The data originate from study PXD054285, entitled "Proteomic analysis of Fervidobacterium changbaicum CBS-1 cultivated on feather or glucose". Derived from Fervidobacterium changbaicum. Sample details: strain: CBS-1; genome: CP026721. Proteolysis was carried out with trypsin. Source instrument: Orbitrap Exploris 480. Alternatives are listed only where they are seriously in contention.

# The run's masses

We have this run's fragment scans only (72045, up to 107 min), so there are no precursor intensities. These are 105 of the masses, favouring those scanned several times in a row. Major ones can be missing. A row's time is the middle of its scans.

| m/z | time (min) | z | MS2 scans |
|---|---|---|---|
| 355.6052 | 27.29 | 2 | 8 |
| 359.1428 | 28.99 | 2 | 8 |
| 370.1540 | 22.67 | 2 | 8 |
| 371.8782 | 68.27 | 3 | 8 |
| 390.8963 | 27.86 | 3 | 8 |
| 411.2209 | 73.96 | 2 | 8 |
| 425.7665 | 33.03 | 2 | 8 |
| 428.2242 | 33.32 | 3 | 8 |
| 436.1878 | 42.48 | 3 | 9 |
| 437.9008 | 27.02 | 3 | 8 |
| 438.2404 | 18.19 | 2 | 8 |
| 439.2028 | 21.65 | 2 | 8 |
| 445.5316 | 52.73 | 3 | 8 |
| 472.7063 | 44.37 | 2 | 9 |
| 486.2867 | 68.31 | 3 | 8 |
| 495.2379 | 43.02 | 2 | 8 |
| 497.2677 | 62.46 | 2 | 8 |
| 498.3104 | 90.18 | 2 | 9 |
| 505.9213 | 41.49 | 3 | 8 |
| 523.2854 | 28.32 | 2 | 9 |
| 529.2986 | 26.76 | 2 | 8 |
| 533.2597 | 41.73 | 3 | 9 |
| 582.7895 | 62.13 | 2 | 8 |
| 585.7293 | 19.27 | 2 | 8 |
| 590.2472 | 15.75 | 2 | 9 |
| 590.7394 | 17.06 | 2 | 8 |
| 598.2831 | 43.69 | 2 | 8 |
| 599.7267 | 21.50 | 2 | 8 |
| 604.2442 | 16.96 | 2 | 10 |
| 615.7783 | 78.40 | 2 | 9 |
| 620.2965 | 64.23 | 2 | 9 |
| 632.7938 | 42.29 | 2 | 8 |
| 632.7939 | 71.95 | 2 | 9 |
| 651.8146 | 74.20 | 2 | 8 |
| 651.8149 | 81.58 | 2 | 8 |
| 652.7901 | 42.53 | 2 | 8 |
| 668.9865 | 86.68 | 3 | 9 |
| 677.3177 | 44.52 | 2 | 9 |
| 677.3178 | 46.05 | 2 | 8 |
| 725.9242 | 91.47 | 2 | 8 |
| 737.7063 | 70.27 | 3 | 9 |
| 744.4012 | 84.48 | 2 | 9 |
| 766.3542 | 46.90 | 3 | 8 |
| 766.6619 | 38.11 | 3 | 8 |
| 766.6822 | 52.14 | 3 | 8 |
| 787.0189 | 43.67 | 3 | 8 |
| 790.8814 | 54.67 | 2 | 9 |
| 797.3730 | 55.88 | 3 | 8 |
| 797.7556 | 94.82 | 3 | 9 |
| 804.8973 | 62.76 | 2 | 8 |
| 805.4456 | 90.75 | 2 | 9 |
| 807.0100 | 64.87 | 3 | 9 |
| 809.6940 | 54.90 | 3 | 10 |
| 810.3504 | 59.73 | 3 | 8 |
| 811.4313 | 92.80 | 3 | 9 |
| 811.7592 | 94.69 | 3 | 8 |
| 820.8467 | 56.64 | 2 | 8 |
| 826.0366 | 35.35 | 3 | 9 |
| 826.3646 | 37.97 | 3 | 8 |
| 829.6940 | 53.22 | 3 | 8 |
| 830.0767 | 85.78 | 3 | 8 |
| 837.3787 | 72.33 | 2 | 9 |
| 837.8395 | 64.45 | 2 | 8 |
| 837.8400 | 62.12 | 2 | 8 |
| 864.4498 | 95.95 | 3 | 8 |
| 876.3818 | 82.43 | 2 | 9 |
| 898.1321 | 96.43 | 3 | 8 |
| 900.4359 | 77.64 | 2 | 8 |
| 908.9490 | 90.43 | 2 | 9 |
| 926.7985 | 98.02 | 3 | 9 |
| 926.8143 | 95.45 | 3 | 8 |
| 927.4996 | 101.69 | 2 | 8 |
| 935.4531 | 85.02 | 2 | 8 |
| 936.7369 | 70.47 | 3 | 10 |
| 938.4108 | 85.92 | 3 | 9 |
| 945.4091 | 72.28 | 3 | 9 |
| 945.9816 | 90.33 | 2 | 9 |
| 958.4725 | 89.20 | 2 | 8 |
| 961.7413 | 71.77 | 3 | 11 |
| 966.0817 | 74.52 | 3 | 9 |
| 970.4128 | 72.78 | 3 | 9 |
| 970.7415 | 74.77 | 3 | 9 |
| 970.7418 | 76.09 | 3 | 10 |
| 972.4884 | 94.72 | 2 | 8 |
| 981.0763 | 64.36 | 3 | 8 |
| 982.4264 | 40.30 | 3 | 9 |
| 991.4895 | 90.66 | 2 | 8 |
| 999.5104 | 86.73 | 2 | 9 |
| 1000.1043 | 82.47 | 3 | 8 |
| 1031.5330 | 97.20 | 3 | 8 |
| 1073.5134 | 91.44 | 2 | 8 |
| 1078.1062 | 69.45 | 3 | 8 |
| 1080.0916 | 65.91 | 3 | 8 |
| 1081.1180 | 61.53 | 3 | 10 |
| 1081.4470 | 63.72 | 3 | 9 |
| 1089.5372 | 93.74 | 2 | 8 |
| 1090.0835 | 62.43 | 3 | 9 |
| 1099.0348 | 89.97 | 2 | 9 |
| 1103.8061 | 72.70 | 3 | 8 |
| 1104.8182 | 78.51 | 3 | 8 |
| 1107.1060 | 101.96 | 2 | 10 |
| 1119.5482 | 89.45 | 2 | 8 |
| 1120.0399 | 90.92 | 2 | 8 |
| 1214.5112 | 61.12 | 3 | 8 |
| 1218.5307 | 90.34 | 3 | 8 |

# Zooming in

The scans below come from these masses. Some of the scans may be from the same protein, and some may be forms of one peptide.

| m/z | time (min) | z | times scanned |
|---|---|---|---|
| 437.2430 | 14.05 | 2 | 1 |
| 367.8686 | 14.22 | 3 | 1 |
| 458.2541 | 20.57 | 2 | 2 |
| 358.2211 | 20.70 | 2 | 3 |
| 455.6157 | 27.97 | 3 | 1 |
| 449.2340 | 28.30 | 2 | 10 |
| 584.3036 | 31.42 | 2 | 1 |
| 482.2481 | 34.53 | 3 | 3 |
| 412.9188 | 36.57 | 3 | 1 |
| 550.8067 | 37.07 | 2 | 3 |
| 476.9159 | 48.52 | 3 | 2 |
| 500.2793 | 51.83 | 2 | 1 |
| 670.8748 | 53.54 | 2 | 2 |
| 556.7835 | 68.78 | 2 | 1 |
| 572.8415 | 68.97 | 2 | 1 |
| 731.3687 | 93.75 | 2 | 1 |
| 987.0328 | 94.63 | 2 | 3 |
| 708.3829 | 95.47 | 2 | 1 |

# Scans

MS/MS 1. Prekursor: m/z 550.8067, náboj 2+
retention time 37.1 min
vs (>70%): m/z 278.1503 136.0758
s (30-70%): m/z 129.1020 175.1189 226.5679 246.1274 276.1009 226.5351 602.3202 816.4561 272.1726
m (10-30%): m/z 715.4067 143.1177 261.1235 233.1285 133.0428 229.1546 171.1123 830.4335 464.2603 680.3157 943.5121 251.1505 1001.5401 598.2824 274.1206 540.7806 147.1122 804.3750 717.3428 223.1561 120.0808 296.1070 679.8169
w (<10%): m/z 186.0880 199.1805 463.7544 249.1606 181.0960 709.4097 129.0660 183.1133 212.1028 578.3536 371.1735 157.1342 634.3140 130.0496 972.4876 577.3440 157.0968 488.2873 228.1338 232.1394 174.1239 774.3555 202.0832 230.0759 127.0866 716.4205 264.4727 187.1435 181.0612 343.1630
Ions assigned: [(175.12, "y1 +R"), (488.29, "y4 +ALE"), (602.32, "y5 +N"), (715.41, "y6 +I"), (816.46, "y7 +T"), (1001.54, "y9 +GQ"), (157.10, "b2 +VG"), (463.75, "y8-H2O++"), (129.10, "a2")]
Peptide: VGQTINALER (confidence 0.99)
From: DNA integrity scanning protein DisA (CBS1_01135, A0ABX5QQ44)

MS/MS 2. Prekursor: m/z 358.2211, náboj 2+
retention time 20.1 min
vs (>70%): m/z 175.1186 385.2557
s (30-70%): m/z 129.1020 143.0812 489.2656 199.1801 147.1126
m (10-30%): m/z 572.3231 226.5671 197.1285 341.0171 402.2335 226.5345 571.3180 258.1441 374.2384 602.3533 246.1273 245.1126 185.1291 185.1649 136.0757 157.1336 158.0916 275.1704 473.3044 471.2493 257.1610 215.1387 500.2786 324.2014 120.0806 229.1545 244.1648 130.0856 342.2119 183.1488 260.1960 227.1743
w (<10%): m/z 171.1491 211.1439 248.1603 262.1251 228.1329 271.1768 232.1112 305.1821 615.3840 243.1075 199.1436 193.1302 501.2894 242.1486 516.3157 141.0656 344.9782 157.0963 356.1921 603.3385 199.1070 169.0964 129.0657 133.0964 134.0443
Ions assigned: [(147.11, "y1 +K"), (248.16, "y2 +T"), (305.18, "y3 +G"), (402.23, "y4 +P"), (489.27, "y5 +S"), (602.35, "y6 +L"), (227.17, "b2 +LL"), (129.10, "y1-H2O"), (130.09, "y1-NH3"), (199.18, "a2")]
Peptide: LLSPGTK (confidence 0.99)
From: DNA integrity scanning protein DisA (CBS1_01135, A0ABX5QQ44)

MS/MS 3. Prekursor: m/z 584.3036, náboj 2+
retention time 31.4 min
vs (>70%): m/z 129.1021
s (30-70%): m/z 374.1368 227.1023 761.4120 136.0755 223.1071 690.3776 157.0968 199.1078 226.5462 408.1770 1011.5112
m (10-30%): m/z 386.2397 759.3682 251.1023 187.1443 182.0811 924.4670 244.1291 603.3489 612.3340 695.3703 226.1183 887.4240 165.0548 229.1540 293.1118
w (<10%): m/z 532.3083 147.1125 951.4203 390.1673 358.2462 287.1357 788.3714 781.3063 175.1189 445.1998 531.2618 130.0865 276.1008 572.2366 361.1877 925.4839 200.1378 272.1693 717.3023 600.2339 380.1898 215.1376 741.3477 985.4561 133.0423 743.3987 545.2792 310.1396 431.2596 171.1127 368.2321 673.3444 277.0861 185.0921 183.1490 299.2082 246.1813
Ions assigned: [(147.11, "y1 +K"), (246.18, "y2 +V"), (431.26, "y4 +NA"), (532.31, "y5 +T"), (603.35, "y6 +A"), (690.38, "y7 +S"), (761.41, "y8 +A"), (1011.51, "y10 +SY"), (157.10, "b2 +GV"), (244.13, "b3 +S"), (130.09, "y1-NH3"), (229.15, "y2-NH3"), (299.21, "y3-H2O"), (673.34, "y7-NH3"), (743.40, "y8-H2O"), (226.12, "b3-H2O"), (129.10, "a2"), (171.11, "internal-AV"), (223.11, "internal-SY-CO"), (251.10, "internal-SY"), (287.14, "internal-ATN"), (136.08, "imm Y")]
Peptide: GVSYASATNAVK (confidence 0.99)
From: Metal-dependent transcriptional regulator (CBS1_00835, A0ABX5QQ90)
Likely also present: KASVPEM(ox)PEY (2+, m/z 583.77): y1 182.08, b2 200.14, b4 386.24, y3 408.18, b6 612.33, b7 759.37, y6 781.31

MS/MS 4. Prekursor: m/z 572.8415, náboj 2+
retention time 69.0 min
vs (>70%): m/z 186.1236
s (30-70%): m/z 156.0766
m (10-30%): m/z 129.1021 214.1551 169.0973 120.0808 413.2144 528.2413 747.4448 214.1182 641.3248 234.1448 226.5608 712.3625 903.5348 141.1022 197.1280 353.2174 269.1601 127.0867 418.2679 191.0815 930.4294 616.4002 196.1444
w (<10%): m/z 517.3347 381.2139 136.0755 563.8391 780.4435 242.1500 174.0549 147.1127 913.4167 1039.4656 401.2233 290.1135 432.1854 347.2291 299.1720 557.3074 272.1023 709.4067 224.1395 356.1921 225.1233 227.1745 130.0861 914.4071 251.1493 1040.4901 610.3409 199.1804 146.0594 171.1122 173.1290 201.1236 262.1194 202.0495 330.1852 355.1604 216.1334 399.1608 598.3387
Ions assigned: [(147.11, "y1 +K"), (234.14, "y2 +S"), (347.23, "y3 +I"), (418.27, "y4 +A"), (517.33, "y5 +V"), (616.40, "y6 +V"), (747.44, "y7 +M"), (903.53, "y9 +GV"), (242.15, "b2 +QL"), (299.17, "b3 +G"), (129.10, "y1-H2O"), (130.09, "y1-NH3"), (216.13, "y2-H2O"), (224.14, "b2-H2O"), (225.12, "b2-NH3"), (381.21, "b4-NH3"), (610.34, "b6-H2O"), (709.41, "b7-H2O"), (780.44, "b8-H2O"), (214.16, "a2"), (563.84, "parent-H2O++"), (330.19, "internal-VMV"), (401.22, "internal-LGVM")]
Peptide: QLGVMVVAISK (confidence 0.99)
From: DNA integrity scanning protein DisA (CBS1_01135, A0ABX5QQ44)

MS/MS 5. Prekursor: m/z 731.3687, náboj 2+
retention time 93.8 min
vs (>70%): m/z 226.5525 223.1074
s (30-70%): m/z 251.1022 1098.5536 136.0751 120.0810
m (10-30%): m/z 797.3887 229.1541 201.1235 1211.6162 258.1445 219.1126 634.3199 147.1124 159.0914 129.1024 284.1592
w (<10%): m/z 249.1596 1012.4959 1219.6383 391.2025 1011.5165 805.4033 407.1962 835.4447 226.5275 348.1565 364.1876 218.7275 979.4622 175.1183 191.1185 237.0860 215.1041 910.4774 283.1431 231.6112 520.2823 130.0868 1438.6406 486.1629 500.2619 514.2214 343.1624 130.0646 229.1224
Ions assigned: [(147.11, "y1 +K"), (407.20, "y3 +ME"), (520.28, "y4 +L"), (634.32, "y5 +N"), (797.39, "y6 +Y"), (910.48, "y7 +I"), (1011.52, "y8 +T"), (1098.55, "y9 +S"), (1211.62, "y10 +I"), (251.10, "b2 +SY"), (364.19, "b3 +I"), (129.10, "y1-H2O"), (130.09, "y1-NH3"), (258.14, "y2-H2O"), (223.11, "a2"), (201.12, "internal-IS"), (136.08, "imm Y")]
Peptide: SYISTIYNLMEK (confidence 0.99)
From: Metal-dependent transcriptional regulator (CBS1_00835, A0ABX5QQ90)

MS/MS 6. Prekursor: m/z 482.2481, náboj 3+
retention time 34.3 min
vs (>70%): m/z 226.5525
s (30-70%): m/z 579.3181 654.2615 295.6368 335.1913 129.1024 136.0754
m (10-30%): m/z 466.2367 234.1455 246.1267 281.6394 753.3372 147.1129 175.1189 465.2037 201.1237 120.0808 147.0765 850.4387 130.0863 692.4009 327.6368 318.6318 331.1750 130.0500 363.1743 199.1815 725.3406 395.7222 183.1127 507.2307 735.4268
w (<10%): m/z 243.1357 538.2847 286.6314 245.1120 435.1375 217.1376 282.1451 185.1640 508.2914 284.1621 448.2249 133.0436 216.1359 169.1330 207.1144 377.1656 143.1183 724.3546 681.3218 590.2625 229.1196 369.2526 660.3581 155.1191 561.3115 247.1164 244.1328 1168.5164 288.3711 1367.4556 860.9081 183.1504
Ions assigned: [(147.11, "y1 +K"), (234.15, "y2 +S"), (335.19, "y3 +T"), (466.24, "y4 +M"), (579.32, "y5 +I"), (692.40, "y6 +I"), (507.23, "b6"), (654.26, "b7 +M(ox)"), (327.64, "b7++"), (753.34, "b8 +V"), (377.17, "b8++"), (129.10, "y1-H2O"), (130.09, "y1-NH3"), (216.14, "y2-H2O"), (448.22, "y4-H2O"), (561.31, "y5-H2O"), (538.28, "y10-NH3++"), (245.11, "b6-H2O++"), (318.63, "b7-H2O++"), (725.34, "a8")]
Peptide: TGHGPGM(ox)VIIMTSK (confidence 0.99)
From: DUF4438 domain-containing protein (CBS1_09880, A0AAE5XDD6)

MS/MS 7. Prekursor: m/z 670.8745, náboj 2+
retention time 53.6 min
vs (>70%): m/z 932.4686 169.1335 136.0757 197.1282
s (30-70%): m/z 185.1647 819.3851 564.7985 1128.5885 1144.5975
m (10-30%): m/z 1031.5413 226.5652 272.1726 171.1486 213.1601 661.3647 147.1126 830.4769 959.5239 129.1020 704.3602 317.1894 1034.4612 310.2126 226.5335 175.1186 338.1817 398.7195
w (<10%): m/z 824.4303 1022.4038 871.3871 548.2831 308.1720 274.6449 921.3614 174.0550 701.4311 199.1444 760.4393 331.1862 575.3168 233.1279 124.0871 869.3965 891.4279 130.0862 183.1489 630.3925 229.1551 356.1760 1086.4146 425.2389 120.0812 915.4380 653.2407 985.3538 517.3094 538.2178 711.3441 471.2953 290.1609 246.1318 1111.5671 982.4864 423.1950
Ions assigned: [(147.11, "y1 +K"), (575.32, "y5"), (704.36, "y6 +E"), (819.39, "y7 +D"), (932.47, "y8 +I"), (1031.54, "y9 +V"), (1128.59, "y10 +P"), (564.80, "y10++"), (213.16, "b2 +IV"), (310.21, "b3 +P"), (129.10, "y1-H2O"), (130.09, "y1-NH3"), (915.44, "y8-NH3"), (1111.57, "y10-NH3"), (185.16, "a2"), (425.24, "internal-PVID")]
Peptide: IVPVIDENSNIK (confidence 0.99)
From: DUF4438 domain-containing protein (CBS1_09880, A0AAE5XDD6)

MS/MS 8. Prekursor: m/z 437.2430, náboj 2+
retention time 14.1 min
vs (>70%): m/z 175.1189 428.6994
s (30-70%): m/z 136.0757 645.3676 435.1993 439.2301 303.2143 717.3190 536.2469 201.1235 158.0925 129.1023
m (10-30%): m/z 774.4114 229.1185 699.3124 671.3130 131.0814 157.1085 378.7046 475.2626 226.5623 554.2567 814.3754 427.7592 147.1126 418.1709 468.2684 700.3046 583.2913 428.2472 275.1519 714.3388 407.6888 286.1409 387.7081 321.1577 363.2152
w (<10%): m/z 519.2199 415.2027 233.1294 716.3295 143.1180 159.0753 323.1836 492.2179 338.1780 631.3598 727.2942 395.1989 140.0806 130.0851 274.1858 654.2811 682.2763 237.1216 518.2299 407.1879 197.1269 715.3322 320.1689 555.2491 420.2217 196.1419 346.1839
Ions assigned: [(175.12, "y1 +R"), (303.21, "y2 +K"), (475.26, "y4 +GD"), (645.37, "y6 +GI"), (774.41, "y7 +E"), (387.71, "y7++"), (229.12, "b2 +VE"), (286.14, "b3 +G"), (157.11, "y1-H2O"), (158.09, "y1-NH3"), (378.70, "y7-H2O++"), (201.12, "a2")]
Peptide: VEGIGDKR (confidence 0.98)
From: DNA integrity scanning protein DisA (CBS1_01135, A0ABX5QQ44)

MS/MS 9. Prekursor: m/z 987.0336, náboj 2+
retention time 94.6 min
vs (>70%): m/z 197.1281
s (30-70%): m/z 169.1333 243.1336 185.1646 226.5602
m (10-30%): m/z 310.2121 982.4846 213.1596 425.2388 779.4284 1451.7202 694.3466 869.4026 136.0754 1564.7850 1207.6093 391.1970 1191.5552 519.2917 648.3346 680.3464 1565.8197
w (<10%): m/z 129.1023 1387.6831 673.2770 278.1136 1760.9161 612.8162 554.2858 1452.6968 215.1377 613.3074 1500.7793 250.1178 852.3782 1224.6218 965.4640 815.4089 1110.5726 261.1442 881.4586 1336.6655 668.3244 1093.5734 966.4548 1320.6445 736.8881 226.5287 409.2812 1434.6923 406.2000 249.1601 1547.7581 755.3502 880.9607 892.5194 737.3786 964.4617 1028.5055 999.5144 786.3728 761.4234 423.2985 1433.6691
Against scan 7, the neutral mass is about 632.32 Da heavier. The peaks in common include that scan's b2 and b3. Moved by the same mass: that scan's y1 to 779.43 (y6 here), y5 to 1207.61 (y10 here), y6 to 1336.67 (y11 here), y7 to 1451.72 (y12 here), y8 to 1564.79 (y13 here).
Ions assigned: [(261.14, "y2 +EI"), (779.43, "y6"), (892.52, "y7 +I"), (1093.57, "y9 +SN"), (1207.61, "y10 +N"), (1336.67, "y11 +E"), (1451.72, "y12 +D"), (1564.79, "y13 +I"), (1760.92, "y15 +PV"), (880.96, "y15++"), (213.16, "b2 +IV"), (310.21, "b3 +P"), (409.28, "b4 +V"), (243.13, "y2-H2O"), (519.29, "y4-H2O"), (761.42, "y6-H2O"), (1433.67, "y12-H2O"), (1434.69, "y12-NH3"), (1547.76, "y13-NH3"), (185.16, "a2"), (391.20, "internal-NYL"), (406.20, "internal-YLE"), (425.24, "internal-PVID"), (554.29, "internal-PVIDE"), (668.32, "internal-PVIDEN"), (136.08, "imm Y"), (881.46, "y15++ 13C")]
Peptide: IVPVIDENSNIKNYLEI (confidence 0.99)
From: DUF4438 domain-containing protein (CBS1_09880, A0AAE5XDD6)

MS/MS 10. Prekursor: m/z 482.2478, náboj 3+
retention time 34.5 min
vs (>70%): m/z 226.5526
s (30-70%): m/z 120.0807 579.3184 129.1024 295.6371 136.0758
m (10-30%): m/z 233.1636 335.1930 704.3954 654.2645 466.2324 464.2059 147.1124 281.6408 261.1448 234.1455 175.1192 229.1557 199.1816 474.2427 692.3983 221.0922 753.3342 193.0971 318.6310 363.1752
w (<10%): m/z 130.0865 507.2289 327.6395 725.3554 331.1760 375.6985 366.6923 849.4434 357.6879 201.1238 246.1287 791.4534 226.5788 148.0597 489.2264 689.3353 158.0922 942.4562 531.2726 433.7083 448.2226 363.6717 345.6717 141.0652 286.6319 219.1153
The same precursor as scan 6 and at about the same time. The peaks in common include that scan's b7++, b8, y1, y2, y3, y4, y5 and y6.
Ions assigned: [(147.11, "y1 +K"), (234.15, "y2 +S"), (335.19, "y3 +T"), (466.23, "y4 +M"), (579.32, "y5 +I"), (692.40, "y6 +I"), (507.23, "b6"), (654.26, "b7 +M(ox)"), (327.64, "b7++"), (753.33, "b8 +V"), (433.71, "b9++ +I"), (129.10, "y1-H2O"), (130.09, "y1-NH3"), (448.22, "y4-H2O"), (141.07, "b2-H2O"), (489.23, "b6-H2O"), (318.63, "b7-H2O++"), (689.34, "b8-CH4SO")]
Peptide: TGHGPGM(ox)VIIMTSK (confidence 0.99)
From: DUF4438 domain-containing protein (CBS1_09880, A0AAE5XDD6)

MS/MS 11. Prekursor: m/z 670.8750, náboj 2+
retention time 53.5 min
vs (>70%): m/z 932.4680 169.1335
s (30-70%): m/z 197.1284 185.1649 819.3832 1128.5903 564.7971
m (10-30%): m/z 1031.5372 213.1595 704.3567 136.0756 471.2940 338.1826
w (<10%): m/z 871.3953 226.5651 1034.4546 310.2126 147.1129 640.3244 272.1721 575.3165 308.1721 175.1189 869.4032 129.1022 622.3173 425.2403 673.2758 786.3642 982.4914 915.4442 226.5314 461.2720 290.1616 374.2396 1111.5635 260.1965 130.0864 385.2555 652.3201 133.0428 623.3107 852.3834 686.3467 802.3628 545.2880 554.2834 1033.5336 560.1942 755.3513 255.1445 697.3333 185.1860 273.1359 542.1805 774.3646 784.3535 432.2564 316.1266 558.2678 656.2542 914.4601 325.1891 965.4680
Same precursor as scan 7 and at about the same time. The peaks in common include that scan's y1, y5, y6, y7, y8, y9, y10 and y10++.
Ions assigned: [(147.11, "y1 +K"), (260.20, "y2 +I"), (374.24, "y3 +N"), (461.27, "y4 +S"), (575.32, "y5 +N"), (704.36, "y6 +E"), (819.38, "y7 +D"), (932.47, "y8 +I"), (1031.54, "y9 +V"), (1128.59, "y10 +P"), (564.80, "y10++"), (213.16, "b2 +IV"), (310.21, "b3 +P"), (129.10, "y1-H2O"), (130.09, "y1-NH3"), (686.35, "y6-H2O"), (802.36, "y7-NH3"), (914.46, "y8-H2O"), (915.44, "y8-NH3"), (1111.56, "y10-NH3"), (185.16, "a2"), (169.13, "internal-VP-CO"), (197.13, "internal-VP"), (316.13, "internal-NSN"), (425.24, "internal-PVID"), (554.28, "internal-PVIDE")]
Peptide: IVPVIDENSNIK (confidence 0.99)
From: DUF4438 domain-containing protein (CBS1_09880, A0AAE5XDD6)

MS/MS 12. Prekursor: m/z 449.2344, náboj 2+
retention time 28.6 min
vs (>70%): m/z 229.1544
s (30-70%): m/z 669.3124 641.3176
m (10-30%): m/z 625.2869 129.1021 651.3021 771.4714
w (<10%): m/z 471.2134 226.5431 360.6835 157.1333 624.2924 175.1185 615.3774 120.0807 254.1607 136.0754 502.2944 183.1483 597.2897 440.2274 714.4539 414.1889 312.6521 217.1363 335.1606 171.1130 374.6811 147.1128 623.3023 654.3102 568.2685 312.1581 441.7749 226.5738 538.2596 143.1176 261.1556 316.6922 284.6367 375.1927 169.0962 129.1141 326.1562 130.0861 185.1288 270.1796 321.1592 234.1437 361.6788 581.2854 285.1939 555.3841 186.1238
Ions assigned: nothing assigned
Peptide: no confident match

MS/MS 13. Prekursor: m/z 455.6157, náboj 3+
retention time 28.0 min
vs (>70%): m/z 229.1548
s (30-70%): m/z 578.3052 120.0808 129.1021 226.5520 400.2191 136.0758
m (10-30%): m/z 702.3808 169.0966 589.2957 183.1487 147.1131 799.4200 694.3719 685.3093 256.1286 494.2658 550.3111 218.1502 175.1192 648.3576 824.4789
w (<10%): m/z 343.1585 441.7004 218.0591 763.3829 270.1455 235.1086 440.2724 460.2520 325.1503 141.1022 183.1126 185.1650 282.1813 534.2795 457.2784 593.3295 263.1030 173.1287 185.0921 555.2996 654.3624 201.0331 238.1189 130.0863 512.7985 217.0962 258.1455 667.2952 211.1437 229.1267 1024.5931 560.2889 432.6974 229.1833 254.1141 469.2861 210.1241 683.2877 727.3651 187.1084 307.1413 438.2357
Ions assigned: [(175.12, "y1 +R"), (440.27, "y3 +HK"), (555.30, "y4 +D"), (654.36, "y5 +V"), (824.48, "y7 +GL"), (469.29, "y8++ +L"), (1024.59, "y9 +S"), (512.80, "y9++")]
Peptide: KLVSLGLVDHKR (confidence 0.90)
From: Metal-dependent transcriptional regulator (CBS1_00835, A0ABX5QQ90)

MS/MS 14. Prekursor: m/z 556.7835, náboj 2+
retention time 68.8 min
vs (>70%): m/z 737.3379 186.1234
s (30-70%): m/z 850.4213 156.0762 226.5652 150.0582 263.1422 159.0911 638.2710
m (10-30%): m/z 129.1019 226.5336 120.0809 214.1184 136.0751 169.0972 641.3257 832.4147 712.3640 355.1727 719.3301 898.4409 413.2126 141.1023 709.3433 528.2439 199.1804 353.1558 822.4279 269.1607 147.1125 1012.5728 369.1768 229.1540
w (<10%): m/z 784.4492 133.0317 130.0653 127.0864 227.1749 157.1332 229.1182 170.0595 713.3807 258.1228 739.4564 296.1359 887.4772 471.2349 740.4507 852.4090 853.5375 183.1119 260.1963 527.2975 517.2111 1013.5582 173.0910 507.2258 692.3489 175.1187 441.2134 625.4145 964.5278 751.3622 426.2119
Ions assigned: [(150.06, "y1 +M"), (263.14, "y2 +I"), (296.14, "b3 +TGH"), (353.16, "b4 +G"), (507.23, "b6 +PG"), (638.27, "b7 +M"), (737.34, "b8 +V"), (369.18, "b8++"), (850.42, "b9 +I"), (719.33, "b8-H2O"), (832.41, "b9-H2O"), (709.34, "a8"), (822.43, "a9")]
Peptide: TGHGPGMVIIM (confidence 0.99)
From: DUF4438 domain-containing protein (CBS1_09880, A0AAE5XDD6)

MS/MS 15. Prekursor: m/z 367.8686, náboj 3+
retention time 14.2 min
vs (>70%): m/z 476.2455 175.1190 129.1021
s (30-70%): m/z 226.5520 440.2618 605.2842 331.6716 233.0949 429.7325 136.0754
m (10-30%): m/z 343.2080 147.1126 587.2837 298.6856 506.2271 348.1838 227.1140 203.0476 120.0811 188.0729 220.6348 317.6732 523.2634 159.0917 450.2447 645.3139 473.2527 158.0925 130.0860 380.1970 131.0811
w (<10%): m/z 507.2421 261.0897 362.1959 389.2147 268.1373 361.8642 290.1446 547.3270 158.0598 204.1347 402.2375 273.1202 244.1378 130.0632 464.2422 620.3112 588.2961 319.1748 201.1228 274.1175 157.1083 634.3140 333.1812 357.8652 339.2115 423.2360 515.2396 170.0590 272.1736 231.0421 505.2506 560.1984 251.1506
Ions assigned: nothing assigned
Peptide: unknown

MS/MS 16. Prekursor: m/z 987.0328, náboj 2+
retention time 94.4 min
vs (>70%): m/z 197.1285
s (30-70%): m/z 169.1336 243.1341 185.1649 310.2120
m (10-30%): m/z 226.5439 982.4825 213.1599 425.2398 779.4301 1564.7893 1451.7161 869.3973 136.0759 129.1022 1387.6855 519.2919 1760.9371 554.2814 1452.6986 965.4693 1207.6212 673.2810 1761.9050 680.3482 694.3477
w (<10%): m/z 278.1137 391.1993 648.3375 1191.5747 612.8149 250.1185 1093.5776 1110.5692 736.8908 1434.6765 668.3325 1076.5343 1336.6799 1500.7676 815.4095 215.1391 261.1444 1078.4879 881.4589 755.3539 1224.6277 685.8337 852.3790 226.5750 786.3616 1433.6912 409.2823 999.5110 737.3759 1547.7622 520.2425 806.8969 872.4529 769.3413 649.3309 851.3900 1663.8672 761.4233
The same precursor as scan 9 and at about the same time. Recurring here: scan 9's y2, y6, y9, y10, y11, y12, y13 and y15.
Ions assigned: [(261.14, "y2 +EI"), (779.43, "y6"), (1093.58, "y9 +SNI"), (1207.62, "y10 +N"), (1336.68, "y11 +E"), (1451.72, "y12 +D"), (1564.79, "y13 +I"), (1663.87, "y14 +V"), (1760.94, "y15 +P"), (213.16, "b2 +IV"), (310.21, "b3 +P"), (409.28, "b4 +V"), (243.13, "y2-H2O"), (761.42, "y6-H2O"), (1433.69, "y12-H2O"), (1434.68, "y12-NH3"), (1547.76, "y13-NH3"), (872.45, "y15-NH3++"), (185.16, "a2"), (391.20, "internal-NYL"), (425.24, "internal-PVID"), (519.29, "internal-IKNY"), (520.24, "internal-NYLE"), (554.28, "internal-PVIDE"), (136.08, "imm Y")]
Peptide: IVPVIDENSNIKNYLEI (confidence 0.99)
From: DUF4438 domain-containing protein (CBS1_09880, A0AAE5XDD6)

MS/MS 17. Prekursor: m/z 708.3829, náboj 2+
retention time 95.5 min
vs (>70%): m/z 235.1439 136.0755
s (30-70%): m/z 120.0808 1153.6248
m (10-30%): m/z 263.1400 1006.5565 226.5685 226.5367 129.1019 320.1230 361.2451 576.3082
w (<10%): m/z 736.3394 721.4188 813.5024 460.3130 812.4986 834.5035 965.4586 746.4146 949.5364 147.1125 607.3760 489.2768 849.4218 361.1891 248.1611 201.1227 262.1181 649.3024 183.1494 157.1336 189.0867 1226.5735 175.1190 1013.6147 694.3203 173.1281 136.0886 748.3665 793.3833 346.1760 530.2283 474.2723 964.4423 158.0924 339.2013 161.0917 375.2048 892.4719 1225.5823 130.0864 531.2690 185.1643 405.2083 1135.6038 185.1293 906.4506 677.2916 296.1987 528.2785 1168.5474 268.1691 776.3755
Ions assigned: [(147.11, "y1 +K"), (248.16, "y2 +T"), (361.25, "y3 +L"), (460.31, "y4 +V"), (607.38, "y5 +F"), (721.42, "y6 +N"), (834.50, "y7 +I"), (949.54, "y8 +D"), (1006.56, "y9 +G"), (1153.62, "y10 +F"), (263.14, "b2 +YV"), (129.10, "y1-H2O"), (130.09, "y1-NH3"), (1135.60, "y10-H2O"), (235.14, "a2"), (262.12, "internal-NF"), (320.12, "internal-FGD"), (361.19, "internal-NFV"), (375.20, "internal-INF"), (474.27, "internal-INFV"), (120.08, "imm F"), (136.08, "imm Y")]
Peptide: YVFGDINFVLTK (confidence 0.99)
From: DNA integrity scanning protein DisA (CBS1_01135, A0ABX5QQ44)

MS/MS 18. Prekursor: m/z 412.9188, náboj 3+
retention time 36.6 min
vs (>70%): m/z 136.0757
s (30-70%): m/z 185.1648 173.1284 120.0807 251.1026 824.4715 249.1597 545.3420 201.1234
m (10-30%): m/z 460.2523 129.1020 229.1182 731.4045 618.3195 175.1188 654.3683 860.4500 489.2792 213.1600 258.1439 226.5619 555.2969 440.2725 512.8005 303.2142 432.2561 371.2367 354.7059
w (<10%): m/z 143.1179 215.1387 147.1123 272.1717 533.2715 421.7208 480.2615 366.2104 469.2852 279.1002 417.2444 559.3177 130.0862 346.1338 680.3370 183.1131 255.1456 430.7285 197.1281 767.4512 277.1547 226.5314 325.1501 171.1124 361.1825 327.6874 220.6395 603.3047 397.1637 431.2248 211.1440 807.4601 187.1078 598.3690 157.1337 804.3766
Against scan 13, this peptide measures about 128.09 Da lighter. Recurring here: that scan's y1, y3, y4, y5, y7, y8++ and y9++.
Ions assigned: [(175.12, "y1 +R"), (303.21, "y2 +K"), (440.27, "y3 +H"), (220.64, "y3++"), (555.30, "y4 +D"), (654.37, "y5 +V"), (327.69, "y5++"), (767.45, "y6 +L"), (824.47, "y7 +G"), (469.29, "y8++ +L"), (512.80, "y9++ +S"), (213.16, "b2 +LV"), (185.16, "a2"), (258.14, "internal-SLG")]
Peptide: LVSLGLVDHKR (confidence 0.99)
From: Metal-dependent transcriptional regulator (CBS1_00835, A0ABX5QQ90)
Likely also present: KFQEFVSTPR (3+, m/z 413.56): y2 272.17, y4 460.25, b4 533.27, y5 559.32, b5 680.34

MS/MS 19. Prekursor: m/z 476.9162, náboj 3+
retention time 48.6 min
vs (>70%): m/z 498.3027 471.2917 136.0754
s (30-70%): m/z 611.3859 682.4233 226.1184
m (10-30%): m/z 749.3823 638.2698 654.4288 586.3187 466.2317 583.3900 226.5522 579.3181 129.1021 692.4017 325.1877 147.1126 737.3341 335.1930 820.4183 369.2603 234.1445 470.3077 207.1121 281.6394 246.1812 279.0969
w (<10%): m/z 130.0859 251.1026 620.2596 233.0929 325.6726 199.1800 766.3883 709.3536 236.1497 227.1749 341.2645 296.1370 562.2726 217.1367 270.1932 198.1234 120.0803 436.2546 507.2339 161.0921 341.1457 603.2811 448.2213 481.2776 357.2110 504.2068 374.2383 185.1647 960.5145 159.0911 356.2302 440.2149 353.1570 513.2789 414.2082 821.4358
Against scan 10, this peptide measures about 15.99 Da lighter. Shared peaks include that scan's b6, y1, y2, y3, y4, y5 and y6. Moved by the same mass: that scan's b7 to 638.27, b8 to 737.33.
Ions assigned: [(147.11, "y1 +K"), (234.14, "y2 +S"), (335.19, "y3 +T"), (466.23, "y4 +M"), (579.32, "y5 +I"), (692.40, "y6 +I"), (296.14, "b3 +TGH"), (353.16, "b4 +G"), (507.23, "b6 +PG"), (638.27, "b7 +M"), (737.33, "b8 +V"), (129.10, "y1-H2O"), (130.09, "y1-NH3"), (448.22, "y4-H2O"), (620.26, "b7-H2O")]
Peptide: TGHGPGMVIIMTSK (confidence 0.99)
From: DUF4438 domain-containing protein (CBS1_09880, A0AAE5XDD6)

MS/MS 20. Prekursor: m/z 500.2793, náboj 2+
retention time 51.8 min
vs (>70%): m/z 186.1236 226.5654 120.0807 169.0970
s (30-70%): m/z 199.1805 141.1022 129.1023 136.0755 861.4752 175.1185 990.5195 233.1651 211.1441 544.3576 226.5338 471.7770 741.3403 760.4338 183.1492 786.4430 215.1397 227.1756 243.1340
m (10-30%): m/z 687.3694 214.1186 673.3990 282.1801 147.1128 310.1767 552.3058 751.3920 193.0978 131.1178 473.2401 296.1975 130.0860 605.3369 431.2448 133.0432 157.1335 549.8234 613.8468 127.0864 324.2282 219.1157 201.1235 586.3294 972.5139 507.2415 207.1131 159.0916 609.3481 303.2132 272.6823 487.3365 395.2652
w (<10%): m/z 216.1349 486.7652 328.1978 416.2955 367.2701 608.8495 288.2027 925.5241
Ions assigned: [(147.11, "y1 +K"), (310.18, "y2 +Y"), (473.24, "y3 +Y"), (586.33, "y4 +L"), (687.37, "y5 +T"), (786.44, "y6 +V"), (214.12, "b2 +NV"), (129.10, "y1-H2O"), (130.09, "y1-NH3"), (186.12, "a2"), (136.08, "imm Y")]
Peptide: NVVTLYYK (confidence 0.95)
From: DNA integrity scanning protein DisA (CBS1_01135, A0ABX5QQ44)

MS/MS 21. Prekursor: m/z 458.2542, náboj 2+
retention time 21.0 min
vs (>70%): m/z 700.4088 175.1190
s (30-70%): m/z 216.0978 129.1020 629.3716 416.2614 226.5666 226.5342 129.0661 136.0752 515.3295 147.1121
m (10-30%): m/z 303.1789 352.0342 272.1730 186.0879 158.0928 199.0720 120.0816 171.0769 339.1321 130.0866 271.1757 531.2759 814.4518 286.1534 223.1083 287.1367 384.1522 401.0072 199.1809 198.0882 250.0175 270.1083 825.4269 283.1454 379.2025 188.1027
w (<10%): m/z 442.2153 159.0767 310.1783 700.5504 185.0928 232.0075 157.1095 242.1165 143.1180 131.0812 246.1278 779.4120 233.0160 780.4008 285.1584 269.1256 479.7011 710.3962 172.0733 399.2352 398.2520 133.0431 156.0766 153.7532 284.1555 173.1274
Ions assigned: [(175.12, "y1 +R"), (303.18, "y2 +Q"), (416.26, "y3 +L"), (515.33, "y4 +V"), (629.37, "y5 +N"), (700.41, "y6 +A"), (814.45, "y7 +N"), (216.10, "b2 +TN"), (287.14, "b3 +A"), (157.11, "y1-H2O"), (158.09, "y1-NH3"), (286.15, "y2-NH3"), (398.25, "y3-H2O"), (399.24, "y3-NH3"), (198.09, "b2-H2O"), (199.07, "b2-NH3"), (269.13, "b3-H2O"), (270.11, "b3-NH3"), (384.15, "b4-NH3"), (188.10, "a2"), (186.09, "internal-NA")]
Peptide: TNANVLQR (confidence 0.99)
From: DNA integrity scanning protein DisA (CBS1_01135, A0ABX5QQ44)

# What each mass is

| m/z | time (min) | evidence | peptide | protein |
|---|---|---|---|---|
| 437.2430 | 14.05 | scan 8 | VEGIGDKR | DNA integrity scanning protein DisA (A0ABX5QQ44) |
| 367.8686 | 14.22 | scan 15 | unassigned | - |
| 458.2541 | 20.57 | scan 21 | TNANVLQR | DNA integrity scanning protein DisA (A0ABX5QQ44) |
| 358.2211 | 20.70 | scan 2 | LLSPGTK | DNA integrity scanning protein DisA (A0ABX5QQ44) |
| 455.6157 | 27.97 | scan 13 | KLVSLGLVDHKR | Metal-dependent transcriptional regulator (A0ABX5QQ90) |
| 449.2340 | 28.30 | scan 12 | unassigned | - |
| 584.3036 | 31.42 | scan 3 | GVSYASATNAVK | Metal-dependent transcriptional regulator (A0ABX5QQ90) |
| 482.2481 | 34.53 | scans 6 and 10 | TGHGPGM(ox)VIIMTSK | DUF4438 domain-containing protein (A0AAE5XDD6) |
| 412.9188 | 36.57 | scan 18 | LVSLGLVDHKR | Metal-dependent transcriptional regulator (A0ABX5QQ90) |
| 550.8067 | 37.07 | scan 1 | VGQTINALER | DNA integrity scanning protein DisA (A0ABX5QQ44) |
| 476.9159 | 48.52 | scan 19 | TGHGPGMVIIMTSK | DUF4438 domain-containing protein (A0AAE5XDD6) |
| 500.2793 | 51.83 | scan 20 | NVVTLYYK | DNA integrity scanning protein DisA (A0ABX5QQ44) |
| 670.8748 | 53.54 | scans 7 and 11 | IVPVIDENSNIK | DUF4438 domain-containing protein (A0AAE5XDD6) |
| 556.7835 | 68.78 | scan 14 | TGHGPGMVIIM | DUF4438 domain-containing protein (A0AAE5XDD6) |
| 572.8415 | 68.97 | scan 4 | QLGVMVVAISK | DNA integrity scanning protein DisA (A0ABX5QQ44) |
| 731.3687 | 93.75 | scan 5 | SYISTIYNLMEK | Metal-dependent transcriptional regulator (A0ABX5QQ90) |
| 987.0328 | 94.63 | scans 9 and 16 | IVPVIDENSNIKNYLEI | DUF4438 domain-containing protein (A0AAE5XDD6) |
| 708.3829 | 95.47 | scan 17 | YVFGDINFVLTK | DNA integrity scanning protein DisA (A0ABX5QQ44) |

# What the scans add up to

- Scans 1, 2, 4, 8, 17, 20 and 21: 7 peptides of DNA integrity scanning protein DisA (CBS1_01135, A0ABX5QQ44). These scans cover residues 15-21, 118-128, 131-138, 142-163 and 323-338 of its 354 residues.
- Scans 3, 5, 13 and 18: 4 peptides of Metal-dependent transcriptional regulator (CBS1_00835, A0ABX5QQ90). These scans cover residues 22-33 and 47-70 of its 177 residues.
- Scans 6, 7, 9, 10, 11, 14, 16 and 19: 4 peptides of DUF4438 domain-containing protein (CBS1_09880, A0AAE5XDD6). These scans cover residues 261-274 and 278-294 of its 294 residues.